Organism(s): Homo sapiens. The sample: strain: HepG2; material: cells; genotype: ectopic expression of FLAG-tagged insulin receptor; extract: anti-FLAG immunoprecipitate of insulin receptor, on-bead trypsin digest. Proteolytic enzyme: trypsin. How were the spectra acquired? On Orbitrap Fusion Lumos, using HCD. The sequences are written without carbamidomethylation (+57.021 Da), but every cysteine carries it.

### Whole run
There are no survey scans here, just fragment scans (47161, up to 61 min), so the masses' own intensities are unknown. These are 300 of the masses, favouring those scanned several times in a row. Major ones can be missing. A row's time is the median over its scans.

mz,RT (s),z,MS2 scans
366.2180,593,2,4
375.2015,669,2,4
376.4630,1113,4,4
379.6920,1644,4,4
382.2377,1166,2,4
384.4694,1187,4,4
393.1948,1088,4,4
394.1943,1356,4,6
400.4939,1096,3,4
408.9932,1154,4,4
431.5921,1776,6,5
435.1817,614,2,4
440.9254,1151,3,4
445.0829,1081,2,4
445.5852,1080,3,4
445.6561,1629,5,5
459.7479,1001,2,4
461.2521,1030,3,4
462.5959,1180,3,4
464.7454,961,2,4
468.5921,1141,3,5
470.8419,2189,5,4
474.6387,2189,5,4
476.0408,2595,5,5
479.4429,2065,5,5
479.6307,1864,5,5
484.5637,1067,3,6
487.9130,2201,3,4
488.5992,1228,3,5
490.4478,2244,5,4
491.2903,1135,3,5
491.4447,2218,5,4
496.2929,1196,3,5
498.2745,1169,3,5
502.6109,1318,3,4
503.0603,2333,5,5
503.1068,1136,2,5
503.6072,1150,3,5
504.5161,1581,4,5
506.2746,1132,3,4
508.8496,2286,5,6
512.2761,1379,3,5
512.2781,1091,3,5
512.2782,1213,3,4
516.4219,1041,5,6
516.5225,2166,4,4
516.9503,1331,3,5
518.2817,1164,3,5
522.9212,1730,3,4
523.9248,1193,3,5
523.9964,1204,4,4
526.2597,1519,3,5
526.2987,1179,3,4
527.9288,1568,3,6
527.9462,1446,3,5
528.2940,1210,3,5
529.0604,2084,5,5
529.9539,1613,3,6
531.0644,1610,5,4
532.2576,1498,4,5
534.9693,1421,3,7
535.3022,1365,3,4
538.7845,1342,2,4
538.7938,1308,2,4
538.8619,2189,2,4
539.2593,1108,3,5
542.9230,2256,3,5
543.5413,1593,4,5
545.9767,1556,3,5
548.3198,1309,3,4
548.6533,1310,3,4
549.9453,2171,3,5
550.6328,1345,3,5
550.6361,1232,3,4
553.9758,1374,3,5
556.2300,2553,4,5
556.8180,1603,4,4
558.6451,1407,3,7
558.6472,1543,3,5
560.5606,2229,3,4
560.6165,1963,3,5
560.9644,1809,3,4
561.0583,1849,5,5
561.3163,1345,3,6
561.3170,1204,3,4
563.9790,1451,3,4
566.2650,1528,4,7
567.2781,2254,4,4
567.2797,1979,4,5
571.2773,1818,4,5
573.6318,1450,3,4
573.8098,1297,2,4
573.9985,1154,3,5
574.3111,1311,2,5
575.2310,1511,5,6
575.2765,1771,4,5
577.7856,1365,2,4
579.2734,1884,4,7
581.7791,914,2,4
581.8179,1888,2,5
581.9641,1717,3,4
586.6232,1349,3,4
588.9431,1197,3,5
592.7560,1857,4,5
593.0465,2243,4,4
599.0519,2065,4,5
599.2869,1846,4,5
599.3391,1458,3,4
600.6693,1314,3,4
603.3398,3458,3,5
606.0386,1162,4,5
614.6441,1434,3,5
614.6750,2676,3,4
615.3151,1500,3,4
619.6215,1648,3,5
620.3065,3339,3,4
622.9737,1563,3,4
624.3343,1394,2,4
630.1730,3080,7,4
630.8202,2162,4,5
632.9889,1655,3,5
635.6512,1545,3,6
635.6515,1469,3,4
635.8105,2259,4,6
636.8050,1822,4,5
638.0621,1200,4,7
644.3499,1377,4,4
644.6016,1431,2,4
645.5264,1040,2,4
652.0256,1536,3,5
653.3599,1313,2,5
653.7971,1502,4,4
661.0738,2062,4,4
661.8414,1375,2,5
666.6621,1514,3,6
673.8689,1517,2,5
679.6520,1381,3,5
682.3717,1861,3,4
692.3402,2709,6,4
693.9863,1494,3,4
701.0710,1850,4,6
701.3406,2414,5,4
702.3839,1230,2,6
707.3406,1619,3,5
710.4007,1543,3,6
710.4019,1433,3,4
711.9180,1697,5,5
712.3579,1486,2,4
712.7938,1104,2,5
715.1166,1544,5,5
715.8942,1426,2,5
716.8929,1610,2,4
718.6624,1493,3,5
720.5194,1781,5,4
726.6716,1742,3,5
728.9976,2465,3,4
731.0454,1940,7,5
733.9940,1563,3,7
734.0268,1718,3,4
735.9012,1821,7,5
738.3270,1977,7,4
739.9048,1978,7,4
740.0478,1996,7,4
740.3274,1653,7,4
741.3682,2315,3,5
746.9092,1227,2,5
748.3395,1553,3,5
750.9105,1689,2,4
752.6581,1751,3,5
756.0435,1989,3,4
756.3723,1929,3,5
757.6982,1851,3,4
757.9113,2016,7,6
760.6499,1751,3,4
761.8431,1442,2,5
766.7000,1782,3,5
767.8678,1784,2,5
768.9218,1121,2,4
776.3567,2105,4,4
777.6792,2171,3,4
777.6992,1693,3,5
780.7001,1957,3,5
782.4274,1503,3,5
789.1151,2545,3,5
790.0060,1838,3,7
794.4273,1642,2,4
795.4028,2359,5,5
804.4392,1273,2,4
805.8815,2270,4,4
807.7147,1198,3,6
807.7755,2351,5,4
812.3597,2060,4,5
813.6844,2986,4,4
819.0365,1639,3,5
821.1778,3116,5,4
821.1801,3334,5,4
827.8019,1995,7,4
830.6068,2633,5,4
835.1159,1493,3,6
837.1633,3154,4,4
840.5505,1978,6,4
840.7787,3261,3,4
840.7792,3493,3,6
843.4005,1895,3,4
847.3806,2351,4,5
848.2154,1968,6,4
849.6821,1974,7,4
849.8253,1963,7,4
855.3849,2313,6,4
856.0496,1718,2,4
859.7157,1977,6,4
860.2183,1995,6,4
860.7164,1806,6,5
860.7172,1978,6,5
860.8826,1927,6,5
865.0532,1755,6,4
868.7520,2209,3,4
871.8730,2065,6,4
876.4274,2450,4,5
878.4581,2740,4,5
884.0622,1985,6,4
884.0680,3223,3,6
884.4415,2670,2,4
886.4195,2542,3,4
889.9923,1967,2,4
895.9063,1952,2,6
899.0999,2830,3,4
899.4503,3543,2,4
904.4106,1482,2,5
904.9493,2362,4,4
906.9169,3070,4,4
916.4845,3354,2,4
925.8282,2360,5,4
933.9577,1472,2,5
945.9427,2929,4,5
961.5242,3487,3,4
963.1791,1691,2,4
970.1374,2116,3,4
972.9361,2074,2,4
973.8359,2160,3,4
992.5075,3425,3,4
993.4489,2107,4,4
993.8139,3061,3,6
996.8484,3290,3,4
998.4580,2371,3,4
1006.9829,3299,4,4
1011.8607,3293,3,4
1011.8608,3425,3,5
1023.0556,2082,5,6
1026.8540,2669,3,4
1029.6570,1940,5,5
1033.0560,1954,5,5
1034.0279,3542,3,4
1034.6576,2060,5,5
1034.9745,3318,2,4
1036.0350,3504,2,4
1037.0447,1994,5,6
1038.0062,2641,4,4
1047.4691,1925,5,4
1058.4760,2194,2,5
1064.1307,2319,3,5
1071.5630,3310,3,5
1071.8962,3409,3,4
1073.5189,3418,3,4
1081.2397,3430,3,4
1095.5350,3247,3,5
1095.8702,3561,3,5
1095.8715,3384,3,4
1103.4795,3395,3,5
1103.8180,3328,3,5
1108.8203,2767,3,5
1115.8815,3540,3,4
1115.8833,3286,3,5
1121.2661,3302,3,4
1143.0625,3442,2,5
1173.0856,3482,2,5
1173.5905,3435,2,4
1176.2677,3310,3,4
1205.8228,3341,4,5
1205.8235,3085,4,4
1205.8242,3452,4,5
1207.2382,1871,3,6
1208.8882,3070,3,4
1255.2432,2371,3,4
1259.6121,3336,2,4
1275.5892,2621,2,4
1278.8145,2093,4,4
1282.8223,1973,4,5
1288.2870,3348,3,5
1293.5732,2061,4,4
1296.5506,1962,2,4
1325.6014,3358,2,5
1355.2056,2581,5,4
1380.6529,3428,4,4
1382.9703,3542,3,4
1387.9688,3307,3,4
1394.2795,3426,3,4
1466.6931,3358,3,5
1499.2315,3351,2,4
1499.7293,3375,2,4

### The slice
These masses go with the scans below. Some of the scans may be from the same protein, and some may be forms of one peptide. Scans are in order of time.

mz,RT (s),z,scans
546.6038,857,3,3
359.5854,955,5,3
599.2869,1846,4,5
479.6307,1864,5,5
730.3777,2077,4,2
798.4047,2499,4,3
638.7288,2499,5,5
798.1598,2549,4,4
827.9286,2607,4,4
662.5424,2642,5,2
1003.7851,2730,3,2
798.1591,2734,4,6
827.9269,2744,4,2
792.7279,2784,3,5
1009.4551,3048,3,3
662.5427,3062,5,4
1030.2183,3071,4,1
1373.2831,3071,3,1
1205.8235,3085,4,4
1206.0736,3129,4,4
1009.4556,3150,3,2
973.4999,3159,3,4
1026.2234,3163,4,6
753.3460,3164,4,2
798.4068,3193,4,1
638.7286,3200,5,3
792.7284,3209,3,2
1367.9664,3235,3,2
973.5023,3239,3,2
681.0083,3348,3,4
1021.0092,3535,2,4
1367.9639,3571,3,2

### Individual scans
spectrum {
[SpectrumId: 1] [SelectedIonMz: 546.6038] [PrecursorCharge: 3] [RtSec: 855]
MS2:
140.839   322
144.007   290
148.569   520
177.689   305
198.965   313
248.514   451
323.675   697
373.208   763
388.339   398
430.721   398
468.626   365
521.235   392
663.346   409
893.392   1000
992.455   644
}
Top hit: HGVSHKVDDSSGSIGR
Posterior probability: 90%
Source protein: Glycine--tRNA ligase (GARS1, P41250)
Marked peaks:
323.675: b6++
373.208: b7++
430.721: b8++
663.346: y7
893.392: y9
992.455: y10

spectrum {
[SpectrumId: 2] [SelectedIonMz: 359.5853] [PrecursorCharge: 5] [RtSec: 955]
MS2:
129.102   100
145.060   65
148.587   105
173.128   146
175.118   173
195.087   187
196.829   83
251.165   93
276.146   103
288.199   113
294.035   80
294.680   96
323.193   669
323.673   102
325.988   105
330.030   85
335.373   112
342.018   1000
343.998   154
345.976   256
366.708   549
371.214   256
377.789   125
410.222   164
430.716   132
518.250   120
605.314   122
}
Top hit: HGVSHKVDDSSGSIGRR
Posterior probability: 99%
Source protein: Glycine--tRNA ligase (GARS1, P41250)
Marked peaks:
145.060: int(SG)
175.118: y1
195.087: b2
251.165: y4++
276.146: b3-H2O
294.680: y5++
323.193: y6++
323.673: b6++
366.708: y7++
371.214: y3-NH3
410.222: y8++
430.716: b8++
518.250: b5

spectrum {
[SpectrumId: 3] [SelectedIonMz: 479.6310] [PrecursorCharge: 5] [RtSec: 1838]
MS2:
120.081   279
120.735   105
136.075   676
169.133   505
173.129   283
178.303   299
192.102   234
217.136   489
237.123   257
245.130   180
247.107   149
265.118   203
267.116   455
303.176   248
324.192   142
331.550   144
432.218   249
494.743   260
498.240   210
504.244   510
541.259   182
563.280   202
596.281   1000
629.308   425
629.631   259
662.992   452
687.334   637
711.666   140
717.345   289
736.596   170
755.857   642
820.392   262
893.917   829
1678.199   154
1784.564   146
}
Top hit: IMYTVFEHTFHVREGDEQR
Posterior probability: 99%
Source protein: Glycine--tRNA ligase (GARS1, P41250)
Marked peaks:
120.081: F immonium
136.075: Y immonium
217.136: a2
245.130: b2
265.118: y4-H2O++
303.176: y2
432.218: y3
494.743: y8++
504.244: y12+++
563.280: y9++
596.281: y14+++
629.308: y15+++
662.992: y16+++
687.334: y11++
717.345: y17+++
755.857: y12++
820.392: y13++
893.917: y14++

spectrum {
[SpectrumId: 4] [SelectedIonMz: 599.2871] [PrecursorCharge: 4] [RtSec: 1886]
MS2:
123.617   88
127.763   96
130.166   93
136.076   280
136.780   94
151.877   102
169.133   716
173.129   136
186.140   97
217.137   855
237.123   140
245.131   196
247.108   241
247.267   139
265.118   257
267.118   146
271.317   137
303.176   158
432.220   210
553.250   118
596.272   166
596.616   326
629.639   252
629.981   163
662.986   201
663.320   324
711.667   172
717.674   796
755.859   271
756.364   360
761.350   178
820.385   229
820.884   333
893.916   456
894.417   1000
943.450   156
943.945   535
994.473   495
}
The same neutral mass as scan 3, in a different charge state. The peaks in common include that scan's b2, y2, y3, y12++, y13++, y14++ and y16+++.
Top hit: IMYTVFEHTFHVREGDEQR
Posterior probability: 90%
Source protein: Glycine--tRNA ligase (GARS1, P41250)
Marked peaks:
136.076: Y immonium
217.137: a2
245.131: b2
265.118: y4-H2O++
303.176: y2
432.220: y3
662.986: y16+++
663.320: y16+++ 13C
755.859: y12++
756.364: y12++ 13C
820.385: y13++
820.884: y13++ 13C
893.916: y14++
943.450: y15++

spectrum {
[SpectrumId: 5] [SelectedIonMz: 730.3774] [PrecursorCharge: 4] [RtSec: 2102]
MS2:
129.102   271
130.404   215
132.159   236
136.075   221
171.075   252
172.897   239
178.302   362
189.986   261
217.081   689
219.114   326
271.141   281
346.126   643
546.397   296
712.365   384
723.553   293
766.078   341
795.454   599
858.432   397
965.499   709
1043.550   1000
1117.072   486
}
Top hit: TDEIGVAFGVTIDFDTVNKTPHTATLR
Posterior probability: 90%
Source protein: Glycine--tRNA ligase (GARS1, P41250)
Marked peaks:
217.081: b2
219.114: int(AF)
346.126: b3
795.454: y7
858.432: y15++
965.499: y17++
1043.550: y19++
1117.072: y20++

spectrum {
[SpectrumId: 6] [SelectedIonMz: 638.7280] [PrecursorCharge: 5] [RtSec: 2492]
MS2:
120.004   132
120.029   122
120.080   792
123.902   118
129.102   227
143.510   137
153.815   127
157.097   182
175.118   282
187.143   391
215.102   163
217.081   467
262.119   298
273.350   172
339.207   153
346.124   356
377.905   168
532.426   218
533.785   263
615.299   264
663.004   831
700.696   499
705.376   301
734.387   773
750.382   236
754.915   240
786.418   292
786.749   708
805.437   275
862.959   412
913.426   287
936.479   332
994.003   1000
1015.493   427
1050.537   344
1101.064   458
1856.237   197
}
Compared with scan 5, this peptide measures about 271.12 Da heavier. Shared peaks include that scan's b2 and b3. Shifted by that mass, divided by the ion's charge: scan 5's y15++ to 994.003 (y17++ here), y17++ to 1101.064 (y19++ here).
Top hit: TDEIGVAFGVTIDFDTVNKTPHTATLRDR
Posterior probability: 99%
Source protein: Glycine--tRNA ligase (GARS1, P41250)
Marked peaks:
120.080: F immonium
129.102: int(GV-CO)
157.097: int(GV)
175.118: y1
217.081: b2
346.124: b3
533.785: y9++
615.299: b6
663.004: y17+++
700.696: y18+++
705.376: y12++
734.387: y19+++
754.915: y13++
786.418: y21+++
786.749: y21+++ 13C
805.437: y14++
862.959: y15++
936.479: y16++
994.003: y17++
1050.537: y18++
1101.064: y19++

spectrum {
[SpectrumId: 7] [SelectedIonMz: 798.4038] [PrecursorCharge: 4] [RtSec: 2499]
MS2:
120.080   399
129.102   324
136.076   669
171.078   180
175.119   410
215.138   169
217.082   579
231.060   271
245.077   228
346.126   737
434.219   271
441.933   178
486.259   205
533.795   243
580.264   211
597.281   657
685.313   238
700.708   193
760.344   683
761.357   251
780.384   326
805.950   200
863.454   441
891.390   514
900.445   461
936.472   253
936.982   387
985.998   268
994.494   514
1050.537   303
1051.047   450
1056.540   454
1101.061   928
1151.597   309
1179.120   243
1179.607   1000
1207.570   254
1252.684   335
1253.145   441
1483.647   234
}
Compared with scan 6, this peptide measures about 0.98 Da heavier. Shared peaks include that scan's b2, b3, y1 and y9++. Moved by the same mass, divided by the ion's charge: scan 6's y15++ to 863.454, y16++ to 936.982, y17++ to 994.494, y18++ to 1051.047.
Top hit: TDEIGVAFGVTIDFDTVN(+0.98)KTPHTATLRDR
Posterior probability: 75%
Source protein: Glycine--tRNA ligase (GARS1, P41250), if the peptide is right
Marked peaks:
120.080: F immonium
175.119: y1
215.138: int(TI)
217.082: b2
245.077: int(DE)
346.126: b3
533.795: y9++
597.281: b6-H2O
805.950: y14++
863.454: y15++
936.982: y16++
985.998: y17-NH3++
994.494: y17++
1051.047: y18++
1179.607: y21++
1253.145: y22++

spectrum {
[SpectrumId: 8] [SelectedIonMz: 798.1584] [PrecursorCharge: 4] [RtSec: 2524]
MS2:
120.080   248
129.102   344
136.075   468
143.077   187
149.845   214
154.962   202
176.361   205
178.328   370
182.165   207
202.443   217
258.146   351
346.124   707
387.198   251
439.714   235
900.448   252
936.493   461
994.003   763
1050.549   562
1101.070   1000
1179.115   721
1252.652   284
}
The same neutral mass as scan 6, at another charge. The peaks in common include that scan's b3, y16++, y17++, y18++ and y19++.
Top hit: TDEIGVAFGVTIDFDTVNKTPHTATLRDR
Posterior probability: 90%
Source protein: Glycine--tRNA ligase (GARS1, P41250)
Marked peaks:
120.080: F immonium
258.146: int(GVT)
346.124: b3
936.493: y16++
994.003: y17++
1050.549: y18++
1101.070: y19++
1179.115: y21++
1252.652: y22++

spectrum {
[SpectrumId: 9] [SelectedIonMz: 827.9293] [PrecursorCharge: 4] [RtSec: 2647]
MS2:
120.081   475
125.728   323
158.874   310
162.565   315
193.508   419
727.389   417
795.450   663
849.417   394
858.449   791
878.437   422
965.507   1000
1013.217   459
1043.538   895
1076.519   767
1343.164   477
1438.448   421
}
Compared with scan 5, this peptide measures about 390.21 Da heavier. Shared peaks include scan 5's y7, y15++, y17++ and y19++.
Top hit: YARTDEIGVAFGVTIDFDTVNKTPHTATLR
Posterior probability: 60%
Source protein: Glycine--tRNA ligase (GARS1, P41250), if the peptide is right
Marked peaks:
120.081: F immonium
727.389: y13++
795.450: y7
849.417: b7
858.449: y15++
965.507: y17++
1043.538: y19++
1076.519: b10

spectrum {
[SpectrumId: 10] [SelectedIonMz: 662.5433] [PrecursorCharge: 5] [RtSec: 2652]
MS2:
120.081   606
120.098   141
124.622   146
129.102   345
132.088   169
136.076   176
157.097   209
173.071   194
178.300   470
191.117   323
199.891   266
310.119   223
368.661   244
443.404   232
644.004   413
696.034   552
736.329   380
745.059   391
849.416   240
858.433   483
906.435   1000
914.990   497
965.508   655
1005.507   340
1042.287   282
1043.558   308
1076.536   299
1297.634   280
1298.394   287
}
Relative to scan 5, this peptide measures about 390.20 Da heavier. Recurring here: scan 5's y15++, y17++ and y19++. Shifted by that mass: that scan's b3 to 736.329 (b6 here).
Top hit: YARTDEIGVAFGVTIDFDTVNKTPHTATLR
Posterior probability: 90%
Source protein: Glycine--tRNA ligase (GARS1, P41250)
Marked peaks:
120.081: F immonium
129.102: int(GV-CO)
136.076: Y immonium
157.097: int(GV)
368.661: b6++
644.004: y17+++
696.034: y19+++
736.329: b6
745.059: y20+++
849.416: b7
858.433: y15++
906.435: b8
914.990: y16++
965.508: y17++
1005.507: b9
1043.558: y19++
1076.536: b10
1297.634: b24-NH3++

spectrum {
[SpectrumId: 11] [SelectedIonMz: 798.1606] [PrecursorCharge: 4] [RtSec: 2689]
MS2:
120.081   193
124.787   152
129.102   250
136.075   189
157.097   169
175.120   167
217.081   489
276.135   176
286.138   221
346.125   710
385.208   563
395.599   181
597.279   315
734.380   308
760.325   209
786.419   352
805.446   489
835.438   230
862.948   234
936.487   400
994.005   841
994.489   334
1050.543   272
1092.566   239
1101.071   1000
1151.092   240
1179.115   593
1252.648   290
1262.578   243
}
Same precursor as scan 8, but 3 min later. Shared peaks include scan 8's b3, y16++, y17++, y18++, y19++, y21++ and y22++.
Top hit: TDEIGVAFGVTIDFDTVNKTPHTATLRDR
Posterior probability: 90%
Source protein: Glycine--tRNA ligase (GARS1, P41250)
Marked peaks:
120.081: F immonium
129.102: int(GV-CO)
157.097: int(GV)
175.120: y1
217.081: b2
276.135: int(AFG)
346.125: b3
597.279: b6-H2O
734.380: y19+++
786.419: y21+++
805.446: y14++
835.438: y22+++
862.948: y15++
936.487: y16++
994.005: y17++
1050.543: y18++
1092.566: y19-NH3++
1101.071: y19++
1179.115: y21++
1252.648: y22++

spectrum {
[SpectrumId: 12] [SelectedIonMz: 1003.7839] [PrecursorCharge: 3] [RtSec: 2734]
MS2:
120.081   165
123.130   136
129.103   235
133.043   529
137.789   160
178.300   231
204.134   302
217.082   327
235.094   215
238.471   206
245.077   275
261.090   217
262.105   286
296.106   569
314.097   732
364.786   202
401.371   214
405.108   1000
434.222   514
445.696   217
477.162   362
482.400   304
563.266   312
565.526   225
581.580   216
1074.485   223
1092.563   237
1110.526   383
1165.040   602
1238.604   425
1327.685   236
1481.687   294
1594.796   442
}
Top hit: DECYITEMEMLLNEKGEFTIETEGK
Posterior probability: 90%
Source protein: Glycine--tRNA ligase (GARS1, P41250)
Marked peaks:
120.081: F immonium
129.103: y1-H2O
133.043: C(cam) immonium
204.134: y2
217.082: a2
245.077: b2
261.090: int(EM)
405.108: b3
434.222: y4
563.266: y5
1110.526: y10
1165.040: y20++
1238.604: y11
1481.687: y13
1594.796: y14

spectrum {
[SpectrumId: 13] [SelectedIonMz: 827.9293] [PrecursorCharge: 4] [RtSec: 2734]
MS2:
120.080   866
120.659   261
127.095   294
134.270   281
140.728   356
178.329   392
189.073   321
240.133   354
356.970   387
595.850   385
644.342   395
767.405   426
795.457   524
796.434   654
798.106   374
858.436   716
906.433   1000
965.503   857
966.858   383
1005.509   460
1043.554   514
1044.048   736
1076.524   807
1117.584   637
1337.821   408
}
Same neutral mass as scan 10, at another charge. Shared peaks include that scan's b8, b9, b10, y15++, y17++ and y19++.
Top hit: YARTDEIGVAFGVTIDFDTVNKTPHTATLR
Posterior probability: 60%
Source protein: Glycine--tRNA ligase (GARS1, P41250), if the peptide is right
Marked peaks:
120.080: F immonium
795.457: y7
858.436: y15++
906.433: b8
965.503: y17++
1005.509: b9
1043.554: y19++
1044.048: y19++ 13C
1076.524: b10

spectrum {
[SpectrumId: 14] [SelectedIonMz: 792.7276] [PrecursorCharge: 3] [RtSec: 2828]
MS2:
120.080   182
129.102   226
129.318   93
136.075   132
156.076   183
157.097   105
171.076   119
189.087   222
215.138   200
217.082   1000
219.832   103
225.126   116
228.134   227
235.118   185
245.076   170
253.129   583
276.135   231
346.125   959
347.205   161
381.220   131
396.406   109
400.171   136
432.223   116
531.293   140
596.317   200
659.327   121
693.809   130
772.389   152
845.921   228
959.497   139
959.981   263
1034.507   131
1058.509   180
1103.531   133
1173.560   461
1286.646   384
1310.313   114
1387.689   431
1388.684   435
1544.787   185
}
Against scan 5, this peptide measures about 542.32 Da lighter. Recurring here: scan 5's b2 and b3. Shifted by that mass, divided by the ion's charge: that scan's y7 to 253.129 (y2 here), y19++ to 772.389 (y14++ here), y20++ to 845.921 (y15++ here).
Top hit: TDEIGVAFGVTIDFDTVNKTPH
Posterior probability: 99%
Source protein: Glycine--tRNA ligase (GARS1, P41250)
Marked peaks:
120.080: F immonium
129.102: int(GV-CO)
156.076: y1
157.097: int(GV)
189.087: a2
215.138: int(TI)
217.082: b2
228.134: int(GVA)
235.118: y2-H2O
245.076: int(DE)
253.129: y2
276.135: int(AFG)
346.125: b3
596.317: y5
772.389: y14++
845.921: y15++
959.497: y18++
1058.509: y9
1173.560: y10
1286.646: y11
1387.689: y12
1388.684: y12 13C

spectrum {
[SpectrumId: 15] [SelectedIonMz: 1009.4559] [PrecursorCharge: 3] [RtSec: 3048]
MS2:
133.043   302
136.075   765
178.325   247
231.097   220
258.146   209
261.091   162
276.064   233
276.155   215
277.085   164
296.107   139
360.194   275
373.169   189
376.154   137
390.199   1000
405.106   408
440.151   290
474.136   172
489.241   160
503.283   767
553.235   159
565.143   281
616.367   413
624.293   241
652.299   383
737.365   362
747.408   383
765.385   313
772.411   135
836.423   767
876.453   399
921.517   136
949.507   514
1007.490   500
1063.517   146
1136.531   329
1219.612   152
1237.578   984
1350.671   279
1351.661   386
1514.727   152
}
Top hit: LVM(+15.99)EYLAICDECYITEMEMLLNEK
Posterior probability: 99%
Source protein: Glycine--tRNA ligase (GARS1, P41250)
Marked peaks:
133.043: C(cam) immonium
136.075: Y immonium
231.097: int(TE)
258.146: y2-H2O
261.091: int(EM)
276.064: int(CD)
276.155: y2
277.085: int(M(+15.99)E)
360.194: b3
373.169: y3-NH3
376.154: int(VM(+15.99)E)
390.199: y3
405.106: int(CDE)
440.151: int(M(+15.99)EY)
489.241: b4
503.283: y4
553.235: int(M(+15.99)EYL)
616.367: y5
652.299: b5
747.408: y6
765.385: b6
836.423: b7
876.453: y7
921.517: a8
949.507: b8
1007.490: y8
1136.531: y9
1237.578: y10
1350.671: y11

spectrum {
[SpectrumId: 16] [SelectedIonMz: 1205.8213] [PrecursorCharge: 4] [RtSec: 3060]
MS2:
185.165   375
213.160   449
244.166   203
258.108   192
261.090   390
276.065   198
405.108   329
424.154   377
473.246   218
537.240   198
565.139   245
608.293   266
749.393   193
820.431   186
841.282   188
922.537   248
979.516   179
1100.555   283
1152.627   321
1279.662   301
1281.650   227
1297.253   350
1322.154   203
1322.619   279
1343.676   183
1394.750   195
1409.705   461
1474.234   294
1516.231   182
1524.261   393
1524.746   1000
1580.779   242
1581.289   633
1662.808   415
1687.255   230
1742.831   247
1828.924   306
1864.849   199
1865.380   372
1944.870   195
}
Top hit: LVMEYLAICDECYITEMEMLLNEKGEFTIETEGKTFQLTK
Posterior probability: 90%
Source protein: Glycine--tRNA ligase (GARS1, P41250)
Marked peaks:
185.165: a2
213.160: b2
405.108: int(CDE)
424.154: int(MEY)
473.246: b4
537.240: int(MEYL)
565.139: int(CDEC)
749.393: b6
820.431: b7
922.537: y8
1100.555: y19++
1152.627: y10
1281.650: y11
1343.676: y23++
1394.750: y12
1524.261: y26++
1580.779: y27++
1581.289: y27++ 13C
1828.924: y16

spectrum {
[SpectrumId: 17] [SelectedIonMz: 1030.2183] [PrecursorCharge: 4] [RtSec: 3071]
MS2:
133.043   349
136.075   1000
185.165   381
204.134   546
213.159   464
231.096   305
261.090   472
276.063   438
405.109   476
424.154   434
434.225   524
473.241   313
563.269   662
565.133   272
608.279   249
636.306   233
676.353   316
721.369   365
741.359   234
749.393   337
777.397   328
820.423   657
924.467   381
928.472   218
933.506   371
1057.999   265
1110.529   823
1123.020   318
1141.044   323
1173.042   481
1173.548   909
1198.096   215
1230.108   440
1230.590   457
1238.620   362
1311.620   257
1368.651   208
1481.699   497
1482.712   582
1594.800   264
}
Against scan 16, this peptide measures about 702.41 Da lighter. Shared peaks include scan 16's b2, b4, b6 and b7. Shifted by that mass, divided by the ion's charge: scan 16's y26++ to 1173.042 (y20++ here).
Top hit: LVMEYLAICDECYITEMEM(+15.99)LLNEKGEFTIETEGK
Posterior probability: 55%
Could also be: LVMEYLAICDECYITEM(+15.99)EMLLNEKGEFTIETEGK, probability 45%
Source protein: Glycine--tRNA ligase (GARS1, P41250)
Marked peaks (best match):
133.043: C(cam) immonium
136.075: Y immonium
185.165: a2
204.134: y2
213.159: b2
231.096: int(TE)
261.090: int(ME)
276.063: int(CD)
405.109: int(CDE)
424.154: int(MEY)
434.225: y4
473.241: b4
563.269: y5
565.133: int(CDEC)
636.306: b5
676.353: y6
741.359: y13++
749.393: b6
777.397: y7
820.423: b7
924.467: y8
933.506: b8
1057.999: y18++
1110.529: y10
1141.044: y20-CH4SO++
1173.042: y20++
1173.548: y20++ 13C
1238.620: y11
1481.699: y13
1482.712: y13 13C
1594.800: y14

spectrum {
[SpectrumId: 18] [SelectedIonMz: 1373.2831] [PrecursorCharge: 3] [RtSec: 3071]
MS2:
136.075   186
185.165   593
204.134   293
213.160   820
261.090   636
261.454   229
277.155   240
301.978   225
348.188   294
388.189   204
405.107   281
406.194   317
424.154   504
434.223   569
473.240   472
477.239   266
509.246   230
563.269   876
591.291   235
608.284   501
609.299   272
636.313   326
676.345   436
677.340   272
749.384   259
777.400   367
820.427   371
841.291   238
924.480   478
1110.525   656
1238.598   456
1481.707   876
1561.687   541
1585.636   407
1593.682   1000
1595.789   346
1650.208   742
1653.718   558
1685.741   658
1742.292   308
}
Top hit: LVMEYLAICDECYITEMEM(+15.99)LLNEKGEFTIETEGK
Posterior probability: 45%
Could also be: LVMEYLAICDECYITEM(+15.99)EMLLNEKGEFTIETEGK, probability 45%
Source protein: Glycine--tRNA ligase (GARS1, P41250)
Marked peaks (best match):
136.075: Y immonium
185.165: a2
204.134: y2
213.160: b2
261.090: int(ME)
277.155: int(YL)
388.189: int(EYL-H2O)
405.107: int(CDE)
406.194: int(EYL)
424.154: int(MEY)
434.223: y4
473.240: b4
563.269: y5
636.313: b5
676.345: y6
749.384: b6
777.400: y7
820.427: b7
924.480: y8
1110.525: y10
1481.707: y13

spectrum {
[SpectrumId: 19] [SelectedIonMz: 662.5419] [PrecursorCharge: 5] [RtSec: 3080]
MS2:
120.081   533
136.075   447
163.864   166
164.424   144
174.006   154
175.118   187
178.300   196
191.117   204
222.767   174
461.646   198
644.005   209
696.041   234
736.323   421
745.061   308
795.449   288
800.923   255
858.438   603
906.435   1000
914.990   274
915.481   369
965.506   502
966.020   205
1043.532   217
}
The same precursor as scan 10, but 7 min later. Shared peaks include scan 10's b6, b8, y15++, y16++, y17++, y17+++, y19+++ and y20+++.
Top hit: YARTDEIGVAFGVTIDFDTVNKTPHTATLR
Posterior probability: 90%
Source protein: Glycine--tRNA ligase (GARS1, P41250)
Marked peaks:
120.081: F immonium
136.075: Y immonium
175.118: y1
644.005: y17+++
696.041: y19+++
736.323: b6
745.061: y20+++
795.449: y7
800.923: y14++
858.438: y15++
906.435: b8
914.990: y16++
965.506: y17++
1043.532: y19++

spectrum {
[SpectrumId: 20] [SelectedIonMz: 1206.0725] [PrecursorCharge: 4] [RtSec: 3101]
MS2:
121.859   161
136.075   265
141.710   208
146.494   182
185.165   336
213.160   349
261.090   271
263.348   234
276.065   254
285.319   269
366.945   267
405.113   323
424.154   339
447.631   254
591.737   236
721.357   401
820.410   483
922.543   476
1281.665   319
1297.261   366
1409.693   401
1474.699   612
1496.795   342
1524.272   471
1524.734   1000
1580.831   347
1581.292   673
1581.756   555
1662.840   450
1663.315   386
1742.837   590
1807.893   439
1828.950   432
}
Top hit: LVMEYLAICDECYITEMEMLLN(+0.98)EKGEFTIETEGKTFQLTK
Posterior probability: 40%
Could also be: LVMEYLAICDECYITEMEMLLNEKGEFTIETEGKTFQLTK as its M+1 isotope, probability 5%
Source protein: Glycine--tRNA ligase (GARS1, P41250), if the peptide is right
Marked peaks (best match):
136.075: Y immonium
185.165: a2
213.160: b2
261.090: int(ME)
276.065: int(CD)
424.154: int(MEY)
922.543: y8
1281.665: y11
1409.693: y24++
1524.734: y26++
1581.292: y27++
1662.840: y28++
1742.837: y29++
1828.950: y16

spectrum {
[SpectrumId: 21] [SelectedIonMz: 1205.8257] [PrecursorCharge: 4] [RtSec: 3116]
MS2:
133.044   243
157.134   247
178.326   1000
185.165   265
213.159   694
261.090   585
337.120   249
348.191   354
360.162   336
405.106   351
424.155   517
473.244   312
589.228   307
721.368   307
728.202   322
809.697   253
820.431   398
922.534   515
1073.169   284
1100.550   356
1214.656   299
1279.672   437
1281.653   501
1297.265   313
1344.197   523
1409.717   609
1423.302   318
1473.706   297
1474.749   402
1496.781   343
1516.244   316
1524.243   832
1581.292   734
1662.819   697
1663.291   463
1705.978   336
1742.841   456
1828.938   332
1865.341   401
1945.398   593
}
Same precursor as scan 16. The peaks in common include scan 16's b2, b4, b7, y8, y11, y16, y19++ and y26++.
Top hit: LVMEYLAICDECYITEMEMLLNEKGEFTIETEGKTFQLTK
Posterior probability: 60%
Source protein: Glycine--tRNA ligase (GARS1, P41250), if the peptide is right
Marked peaks:
133.044: C(cam) immonium
185.165: a2
213.159: b2
348.191: int(YLA)
405.106: int(CDE)
424.155: int(MEY)
473.244: b4
820.431: b7
922.534: y8
1100.550: y19++
1281.653: y11
1473.706: y25++
1524.243: y26++
1828.938: y16

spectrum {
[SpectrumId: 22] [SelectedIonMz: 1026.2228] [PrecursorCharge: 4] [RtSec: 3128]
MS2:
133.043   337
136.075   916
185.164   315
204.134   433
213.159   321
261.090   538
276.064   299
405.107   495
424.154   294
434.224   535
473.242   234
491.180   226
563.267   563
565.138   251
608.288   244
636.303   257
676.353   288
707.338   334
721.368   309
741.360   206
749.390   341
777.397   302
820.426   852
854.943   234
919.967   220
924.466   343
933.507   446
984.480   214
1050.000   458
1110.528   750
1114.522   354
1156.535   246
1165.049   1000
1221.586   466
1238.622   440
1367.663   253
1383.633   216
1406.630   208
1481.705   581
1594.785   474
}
Relative to scan 16, the neutral mass is about 718.39 Da lighter. The peaks in common include that scan's b2, b4, b6 and b7. Shifted by that mass, divided by the ion's charge: scan 16's y10 to 434.224 (y4 here), y11 to 563.267 (y5 here), y12 to 676.353 (y6 here), y16 to 1110.528 (y10 here), y19++ to 741.360 (y13++ here).
Top hit: LVMEYLAICDECYITEMEMLLNEKGEFTIETEGK
Posterior probability: 99%
Source protein: Glycine--tRNA ligase (GARS1, P41250)
Marked peaks:
133.043: C(cam) immonium
136.075: Y immonium
185.164: a2
204.134: y2
213.159: b2
261.090: int(ME)
276.064: int(CD)
405.107: int(CDE)
424.154: int(MEY)
434.224: y4
473.242: b4
491.180: int(TEME)
563.267: y5
565.138: int(CDEC)
636.303: b5
676.353: y6
741.360: y13++
749.390: b6
777.397: y7
820.426: b7
919.967: y16++
924.466: y8
933.507: b8
984.480: y17++
1050.000: y18++
1110.528: y10
1114.522: y19++
1156.535: y20-NH3++
1165.049: y20++
1221.586: y21++
1238.622: y11
1367.663: y12
1481.705: y13
1594.785: y14

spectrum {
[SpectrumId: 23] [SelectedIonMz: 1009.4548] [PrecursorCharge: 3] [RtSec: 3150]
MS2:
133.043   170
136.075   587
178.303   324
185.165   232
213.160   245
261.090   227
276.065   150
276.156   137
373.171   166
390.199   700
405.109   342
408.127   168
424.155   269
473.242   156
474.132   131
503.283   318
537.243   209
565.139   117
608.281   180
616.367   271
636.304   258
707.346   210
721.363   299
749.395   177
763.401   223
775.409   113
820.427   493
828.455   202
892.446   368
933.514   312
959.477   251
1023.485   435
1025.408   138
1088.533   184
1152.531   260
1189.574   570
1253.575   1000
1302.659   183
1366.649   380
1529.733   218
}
Same precursor as scan 15, but 2 min later. A modification may sit on another residue here, which would move the fragments between the two sites. Shared peaks include scan 15's y2, y3, y4 and y5.
Top hit: LVMEYLAICDECYITEMEM(+15.99)LLNEK
Posterior probability: 99%
Source protein: Glycine--tRNA ligase (GARS1, P41250)
Marked peaks:
133.043: C(cam) immonium
136.075: Y immonium
185.165: a2
213.160: b2
261.090: int(ME)
276.065: int(CD)
276.156: y2
373.171: y3-NH3
390.199: y3
405.109: int(CDE)
408.127: int(MEM(+15.99))
424.155: int(MEY)
473.242: b4
503.283: y4
565.139: int(CDEC)
616.367: y5
636.304: b5
749.395: b6
763.401: y6
820.427: b7
892.446: y7
933.514: b8
1023.485: y8
1088.533: y9-CH4SO
1152.531: y9
1189.574: y10-CH4SO
1253.575: y10
1302.659: y11-CH4SO
1366.649: y11
1529.733: y12

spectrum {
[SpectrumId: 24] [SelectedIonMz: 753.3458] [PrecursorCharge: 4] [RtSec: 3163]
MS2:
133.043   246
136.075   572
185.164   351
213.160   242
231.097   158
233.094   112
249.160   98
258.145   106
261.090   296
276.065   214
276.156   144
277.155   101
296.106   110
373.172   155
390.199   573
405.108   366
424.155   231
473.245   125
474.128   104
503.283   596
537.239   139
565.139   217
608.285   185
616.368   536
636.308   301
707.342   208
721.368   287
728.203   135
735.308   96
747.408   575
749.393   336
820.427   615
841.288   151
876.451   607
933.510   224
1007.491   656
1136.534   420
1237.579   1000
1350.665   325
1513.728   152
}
Against scan 23, the neutral mass is about 15.99 Da lighter. The peaks in common include scan 23's b5, b6, b7, b8, y2, y3, y4 and y5. Shifted by that mass: that scan's y6 to 747.408, y7 to 876.451, y8 to 1007.491, y9 to 1136.534, y10 to 1237.579.
Top hit: LVMEYLAICDECYITEMEMLLNEK
Posterior probability: 99%
Source protein: Glycine--tRNA ligase (GARS1, P41250)
Marked peaks:
133.043: C(cam) immonium
136.075: Y immonium
185.164: a2
213.160: b2
231.097: int(TE)
233.094: int(ME-CO)
249.160: int(YL-CO)
258.145: y2-H2O
261.090: int(ME)
276.065: int(CD)
276.156: y2
277.155: int(YL)
373.172: y3-NH3
390.199: y3
405.108: int(CDE)
424.155: int(MEY)
473.245: b4
503.283: y4
537.239: int(MEYL)
565.139: int(CDEC)
616.368: y5
636.308: b5
747.408: y6
749.393: b6
820.427: b7
876.451: y7
933.510: b8
1007.491: y8
1136.534: y9
1237.579: y10
1350.665: y11
1513.728: y12

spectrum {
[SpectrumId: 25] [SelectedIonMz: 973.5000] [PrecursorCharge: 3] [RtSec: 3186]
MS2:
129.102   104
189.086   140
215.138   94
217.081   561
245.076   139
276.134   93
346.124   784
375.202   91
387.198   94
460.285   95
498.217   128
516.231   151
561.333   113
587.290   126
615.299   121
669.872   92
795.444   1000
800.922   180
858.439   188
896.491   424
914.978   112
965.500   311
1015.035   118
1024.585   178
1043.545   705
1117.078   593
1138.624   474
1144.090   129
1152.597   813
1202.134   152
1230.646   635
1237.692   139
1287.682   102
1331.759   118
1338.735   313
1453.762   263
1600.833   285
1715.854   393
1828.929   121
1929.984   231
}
The same neutral mass as scan 5, in a different charge state, but 18 min later. The peaks in common include that scan's b2, b3, y7, y15++, y17++, y19++ and y20++.
Top hit: TDEIGVAFGVTIDFDTVNKTPHTATLR
Posterior probability: 99%
Source protein: Glycine--tRNA ligase (GARS1, P41250)
Marked peaks:
189.086: a2
215.138: int(TI)
217.081: b2
245.076: int(DE)
276.134: int(AFG)
346.124: b3
375.202: int(GVAF)
460.285: y4
498.217: b5-H2O
516.231: b5
561.333: y5
615.299: b6
669.872: y12++
795.444: y7
800.922: y14++
858.439: y15++
896.491: y8
914.978: y16++
965.500: y17++
1015.035: y18++
1024.585: y9
1043.545: y19++
1117.078: y20++
1138.624: y10
1144.090: y21-NH3++
1152.597: y21++
1202.134: y22++
1230.646: y23++
1237.692: y11
1338.735: y12
1453.762: y13
1600.833: y14
1715.854: y15
1828.929: y16
1929.984: y17

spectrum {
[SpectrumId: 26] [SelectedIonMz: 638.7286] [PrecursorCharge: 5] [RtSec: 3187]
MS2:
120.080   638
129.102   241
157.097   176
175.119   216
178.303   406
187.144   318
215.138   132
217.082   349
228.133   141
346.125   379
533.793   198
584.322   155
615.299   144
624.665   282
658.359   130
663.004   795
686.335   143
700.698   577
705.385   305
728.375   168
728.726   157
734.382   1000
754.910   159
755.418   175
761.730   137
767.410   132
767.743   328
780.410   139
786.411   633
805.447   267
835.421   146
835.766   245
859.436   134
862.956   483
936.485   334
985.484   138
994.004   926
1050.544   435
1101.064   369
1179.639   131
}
The same neutral mass as scan 8, at another charge, but 11 min later. Recurring here: scan 8's b3, y16++, y17++, y18++ and y19++.
Top hit: TDEIGVAFGVTIDFDTVNKTPHTATLRDR
Posterior probability: 99%
Source protein: Glycine--tRNA ligase (GARS1, P41250)
Marked peaks:
120.080: F immonium
129.102: int(GV-CO)
157.097: int(GV)
175.119: y1
187.144: int(TI-CO)
215.138: int(TI)
217.082: b2
228.133: int(GVA)
346.125: b3
533.793: y9++
615.299: b6
624.665: y16+++
663.004: y17+++
686.335: b7
700.698: y18+++
705.385: y12++
734.382: y19+++
767.410: y20+++
767.743: y20+++ 13C
786.411: y21+++
805.447: y14++
862.956: y15++
936.485: y16++
985.484: y17-NH3++
994.004: y17++
1050.544: y18++
1101.064: y19++

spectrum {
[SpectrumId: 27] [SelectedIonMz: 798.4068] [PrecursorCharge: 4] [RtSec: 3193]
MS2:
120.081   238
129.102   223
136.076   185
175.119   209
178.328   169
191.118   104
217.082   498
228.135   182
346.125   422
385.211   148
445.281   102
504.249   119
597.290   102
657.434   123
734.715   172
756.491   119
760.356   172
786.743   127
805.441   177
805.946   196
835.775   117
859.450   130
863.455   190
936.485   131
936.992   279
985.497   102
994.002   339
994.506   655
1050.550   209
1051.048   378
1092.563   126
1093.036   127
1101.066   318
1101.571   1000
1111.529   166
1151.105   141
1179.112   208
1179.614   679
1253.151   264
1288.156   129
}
Against scan 11, this peptide measures about 0.98 Da heavier. The peaks in common include that scan's b2, b3 and y1. Shifted by that mass, divided by the ion's charge: that scan's y14++ to 805.946, y15++ to 863.455, y16++ to 936.992, y17++ to 994.506, y18++ to 1051.048.
Top hit: TDEIGVAFGVTIDFDTVN(+0.98)KTPHTATLRDR
Posterior probability: 70%
Source protein: Glycine--tRNA ligase (GARS1, P41250), if the peptide is right
Marked peaks:
120.081: F immonium
175.119: y1
217.082: b2
228.135: int(GVA)
346.125: b3
597.290: b6-H2O
734.715: y19+++
786.743: y21+++
805.946: y14++
835.775: y22+++
859.450: y23+++
863.455: y15++
936.992: y16++
985.497: y17-H2O++
994.506: y17++
1051.048: y18++
1092.563: y19-H2O++
1101.571: y19++
1151.105: y20++
1179.614: y21++
1253.151: y22++

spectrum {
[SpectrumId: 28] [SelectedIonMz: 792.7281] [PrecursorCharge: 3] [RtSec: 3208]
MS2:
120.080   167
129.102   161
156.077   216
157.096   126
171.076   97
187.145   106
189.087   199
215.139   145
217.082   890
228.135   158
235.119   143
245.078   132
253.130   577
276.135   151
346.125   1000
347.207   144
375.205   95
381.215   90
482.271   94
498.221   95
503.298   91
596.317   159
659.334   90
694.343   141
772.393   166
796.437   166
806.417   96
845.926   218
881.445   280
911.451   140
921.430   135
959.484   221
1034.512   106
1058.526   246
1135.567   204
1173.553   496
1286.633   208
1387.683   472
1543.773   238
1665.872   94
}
Same precursor as scan 14, but 6 min later. Recurring here: scan 14's y5, y9, y10, y11, y12, y14++, y15++ and y18++.
Top hit: TDEIGVAFGVTIDFDTVNKTPH
Posterior probability: 99%
Source protein: Glycine--tRNA ligase (GARS1, P41250)
Marked peaks:
120.080: F immonium
129.102: int(GV-CO)
156.077: y1
157.096: int(GV)
187.145: int(TI-CO)
189.087: a2
215.139: int(TI)
217.082: b2
228.135: int(GVA)
235.119: y2-H2O
245.078: int(DE)
253.130: y2
276.135: int(AFG)
346.125: b3
375.205: int(GVAF)
482.271: y4
498.221: b5-H2O
596.317: y5
694.343: y12++
772.393: y14++
796.437: y7
845.926: y15++
881.445: y16++
911.451: y8
959.484: y18++
1058.526: y9
1173.553: y10
1286.633: y11
1387.683: y12
1543.773: y14

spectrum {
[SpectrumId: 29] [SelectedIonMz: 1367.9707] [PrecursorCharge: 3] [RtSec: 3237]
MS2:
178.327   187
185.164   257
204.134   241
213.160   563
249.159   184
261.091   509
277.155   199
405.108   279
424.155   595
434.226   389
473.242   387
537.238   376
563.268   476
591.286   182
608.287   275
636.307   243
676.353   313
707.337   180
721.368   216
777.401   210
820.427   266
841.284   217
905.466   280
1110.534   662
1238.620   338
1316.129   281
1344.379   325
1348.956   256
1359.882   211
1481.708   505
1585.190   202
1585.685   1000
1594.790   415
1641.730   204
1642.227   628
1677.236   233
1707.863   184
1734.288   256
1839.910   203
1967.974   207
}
Same neutral mass as scan 22, in a different charge state, but 2 min later. Recurring here: that scan's y4, y5, y6, y7, y10, y11, y13 and y14.
Top hit: LVMEYLAICDECYITEMEMLLNEKGEFTIETEGK
Posterior probability: 90%
Source protein: Glycine--tRNA ligase (GARS1, P41250)
Marked peaks:
185.164: a2
204.134: y2
213.160: b2
249.159: int(YL-CO)
261.091: int(ME)
277.155: int(YL)
405.108: int(CDE)
424.155: int(MEY)
434.226: y4
473.242: b4
537.238: int(MEYL)
563.268: y5
636.307: b5
676.353: y6
777.401: y7
820.427: b7
1110.534: y10
1238.620: y11
1481.708: y13
1585.190: y26++
1594.790: y14
1641.730: y27++
1642.227: y27++ 13C
1677.236: y28++
1707.863: y15
1967.974: y17

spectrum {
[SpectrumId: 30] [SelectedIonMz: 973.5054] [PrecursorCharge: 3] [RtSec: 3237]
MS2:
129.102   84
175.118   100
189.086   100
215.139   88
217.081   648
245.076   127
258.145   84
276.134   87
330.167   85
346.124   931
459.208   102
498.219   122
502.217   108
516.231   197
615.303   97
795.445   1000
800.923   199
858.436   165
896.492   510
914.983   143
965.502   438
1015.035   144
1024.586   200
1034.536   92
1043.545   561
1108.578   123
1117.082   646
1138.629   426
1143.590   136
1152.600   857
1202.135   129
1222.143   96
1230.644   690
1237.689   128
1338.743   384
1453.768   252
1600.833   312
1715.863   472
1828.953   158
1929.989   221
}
Same neutral mass as scan 5, in a different charge state, but 19 min later. Recurring here: that scan's b2, b3, y7, y15++, y17++, y19++ and y20++.
Top hit: TDEIGVAFGVTIDFDTVNKTPHTATLR
Posterior probability: 90%
Source protein: Glycine--tRNA ligase (GARS1, P41250)
Marked peaks:
175.118: y1
189.086: a2
215.139: int(TI)
217.081: b2
245.076: int(DE)
258.145: int(GVT)
276.134: int(AFG)
330.167: int(TID)
346.124: b3
459.208: b4
498.219: b5-H2O
516.231: b5
795.445: y7
800.923: y14++
858.436: y15++
896.492: y8
914.983: y16++
965.502: y17++
1015.035: y18++
1024.586: y9
1034.536: y19-H2O++
1043.545: y19++
1117.082: y20++
1138.629: y10
1143.590: y21-H2O++
1152.600: y21++
1202.135: y22++
1230.644: y23++
1237.689: y11
1338.743: y12
1453.768: y13
1600.833: y14
1715.863: y15
1828.953: y16
1929.989: y17

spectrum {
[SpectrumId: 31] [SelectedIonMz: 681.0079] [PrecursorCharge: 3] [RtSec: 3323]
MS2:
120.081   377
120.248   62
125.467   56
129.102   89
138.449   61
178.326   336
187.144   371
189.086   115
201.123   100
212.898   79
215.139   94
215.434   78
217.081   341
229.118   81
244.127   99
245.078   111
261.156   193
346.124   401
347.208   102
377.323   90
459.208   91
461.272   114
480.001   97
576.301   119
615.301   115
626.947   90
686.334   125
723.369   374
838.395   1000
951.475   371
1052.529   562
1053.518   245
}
Compared with scan 14, this peptide measures about 335.16 Da lighter. The peaks in common include that scan's b2 and b3. Shifted by that mass: scan 14's y5 to 261.156 (y2 here), y10 to 838.395 (y7 here), y11 to 951.475 (y8 here), y12 to 1052.529 (y9 here).
Top hit: TDEIGVAFGVTIDFDTVNK
Posterior probability: 99%
Source protein: Glycine--tRNA ligase (GARS1, P41250)
Marked peaks:
120.081: F immonium
129.102: y1-H2O
187.144: int(TI-CO)
189.086: a2
201.123: int(VT)
215.139: int(TI)
217.081: b2
229.118: int(ID)
244.127: y2-NH3
245.078: int(DE)
261.156: y2
346.124: b3
459.208: b4
461.272: y4
576.301: y5
615.301: b6
686.334: b7
723.369: y6
838.395: y7
951.475: y8
1052.529: y9

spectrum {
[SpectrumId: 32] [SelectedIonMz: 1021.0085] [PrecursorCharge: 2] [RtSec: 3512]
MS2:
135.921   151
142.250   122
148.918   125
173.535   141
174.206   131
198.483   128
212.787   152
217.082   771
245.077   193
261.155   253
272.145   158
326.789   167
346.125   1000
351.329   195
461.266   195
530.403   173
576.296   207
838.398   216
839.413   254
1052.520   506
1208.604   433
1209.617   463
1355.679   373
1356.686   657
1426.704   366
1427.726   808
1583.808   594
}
Same neutral mass as scan 31, in a different charge state, but 3 min later. The peaks in common include that scan's b2, b3, y2, y4, y5, y7 and y9.
Top hit: TDEIGVAFGVTIDFDTVNK
Posterior probability: 99%
Source protein: Glycine--tRNA ligase (GARS1, P41250)
Marked peaks:
217.082: b2
245.077: int(DE)
261.155: y2
346.125: b3
461.266: y4
576.296: y5
838.398: y7
1052.520: y9
1208.604: y11
1209.617: y11 13C
1355.679: y12
1426.704: y13

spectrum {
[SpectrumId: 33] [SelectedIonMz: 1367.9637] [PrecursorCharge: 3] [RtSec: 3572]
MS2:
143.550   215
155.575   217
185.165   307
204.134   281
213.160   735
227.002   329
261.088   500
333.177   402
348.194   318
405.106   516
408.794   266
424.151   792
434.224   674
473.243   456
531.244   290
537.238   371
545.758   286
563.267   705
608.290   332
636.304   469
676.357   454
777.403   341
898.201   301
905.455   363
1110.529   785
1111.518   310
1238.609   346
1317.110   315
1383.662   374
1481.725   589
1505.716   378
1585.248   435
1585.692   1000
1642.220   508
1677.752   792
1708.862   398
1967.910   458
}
Same neutral mass as scan 22, in a different charge state, but 7 min later. Shared peaks include that scan's y2, y4, y5, y6, y7, y10, y11 and y13.
Top hit: LVMEYLAICDECYITEMEMLLNEKGEFTIETEGK
Posterior probability: 90%
Source protein: Glycine--tRNA ligase (GARS1, P41250)
Marked peaks:
185.165: a2
204.134: y2
213.160: b2
333.177: y3
348.194: int(YLA)
405.106: int(CDE)
424.151: int(MEY)
434.224: y4
473.243: b4
537.238: int(MEYL)
563.267: y5
636.304: b5
676.357: y6
777.403: y7
1110.529: y10
1238.609: y11
1481.725: y13

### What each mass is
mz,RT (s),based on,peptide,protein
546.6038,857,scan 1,HGVSHKVDDSSGSIGR,GARS1
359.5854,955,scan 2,HGVSHKVDDSSGSIGRR,GARS1
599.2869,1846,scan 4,IMYTVFEHTFHVREGDEQR,GARS1
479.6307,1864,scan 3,IMYTVFEHTFHVREGDEQR,GARS1
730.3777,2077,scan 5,TDEIGVAFGVTIDFDTVNKTPHTATLR,GARS1
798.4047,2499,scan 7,TDEIGVAFGVTIDFDTVN(+0.98)KTPHTATLRDR (uncertain),"GARS1, if the peptide is right"
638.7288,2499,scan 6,TDEIGVAFGVTIDFDTVNKTPHTATLRDR,GARS1
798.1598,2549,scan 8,TDEIGVAFGVTIDFDTVNKTPHTATLRDR,GARS1
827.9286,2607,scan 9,YARTDEIGVAFGVTIDFDTVNKTPHTATLR (uncertain),"GARS1, if the peptide is right"
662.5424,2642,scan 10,YARTDEIGVAFGVTIDFDTVNKTPHTATLR,GARS1
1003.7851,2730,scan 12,DECYITEMEMLLNEKGEFTIETEGK,GARS1
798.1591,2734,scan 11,TDEIGVAFGVTIDFDTVNKTPHTATLRDR,GARS1
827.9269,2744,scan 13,YARTDEIGVAFGVTIDFDTVNKTPHTATLR (uncertain),"GARS1, if the peptide is right"
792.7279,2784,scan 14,TDEIGVAFGVTIDFDTVNKTPH,GARS1
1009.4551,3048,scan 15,LVM(+15.99)EYLAICDECYITEMEMLLNEK,GARS1
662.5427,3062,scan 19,YARTDEIGVAFGVTIDFDTVNKTPHTATLR,GARS1
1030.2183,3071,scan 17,LVMEYLAICDECYITEMEM(+15.99)LLNEKGEFTIETEGK (site uncertain),GARS1
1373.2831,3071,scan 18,LVMEYLAICDECYITEMEM(+15.99)LLNEKGEFTIETEGK (site uncertain),GARS1
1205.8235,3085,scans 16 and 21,LVMEYLAICDECYITEMEMLLNEKGEFTIETEGKTFQLTK,GARS1
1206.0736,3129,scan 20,LVMEYLAICDECYITEMEMLLN(+0.98)EKGEFTIETEGKTFQLTK (only a guess),"GARS1, if the peptide is right"
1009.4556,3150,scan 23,LVMEYLAICDECYITEMEM(+15.99)LLNEK,GARS1
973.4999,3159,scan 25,TDEIGVAFGVTIDFDTVNKTPHTATLR,GARS1
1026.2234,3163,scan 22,LVMEYLAICDECYITEMEMLLNEKGEFTIETEGK,GARS1
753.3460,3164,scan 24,LVMEYLAICDECYITEMEMLLNEK,GARS1
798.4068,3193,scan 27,TDEIGVAFGVTIDFDTVN(+0.98)KTPHTATLRDR (uncertain),"GARS1, if the peptide is right"
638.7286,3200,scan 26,TDEIGVAFGVTIDFDTVNKTPHTATLRDR,GARS1
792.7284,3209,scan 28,TDEIGVAFGVTIDFDTVNKTPH,GARS1
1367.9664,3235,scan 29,LVMEYLAICDECYITEMEMLLNEKGEFTIETEGK,GARS1
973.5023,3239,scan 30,TDEIGVAFGVTIDFDTVNKTPHTATLR,GARS1
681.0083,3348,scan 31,TDEIGVAFGVTIDFDTVNK,GARS1
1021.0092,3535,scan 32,TDEIGVAFGVTIDFDTVNK,GARS1
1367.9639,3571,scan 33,LVMEYLAICDECYITEMEMLLNEKGEFTIETEGK,GARS1

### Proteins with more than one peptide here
- Scans 1, 2, 3, 4, 5, 6, 8, 10, 11, 12, 14, 15, 16, 17, 18, 19, 22, 23, 24, 25, 26, 28, 29, 30, 31, 32 and 33: 12 peptides of Glycine--tRNA ligase (GARS1, P41250). These scans cover residues 514-553, 584-602 and 641-689 of its 739 residues. Scans 7, 9, 13, 20, 21 and 27 may belong here too.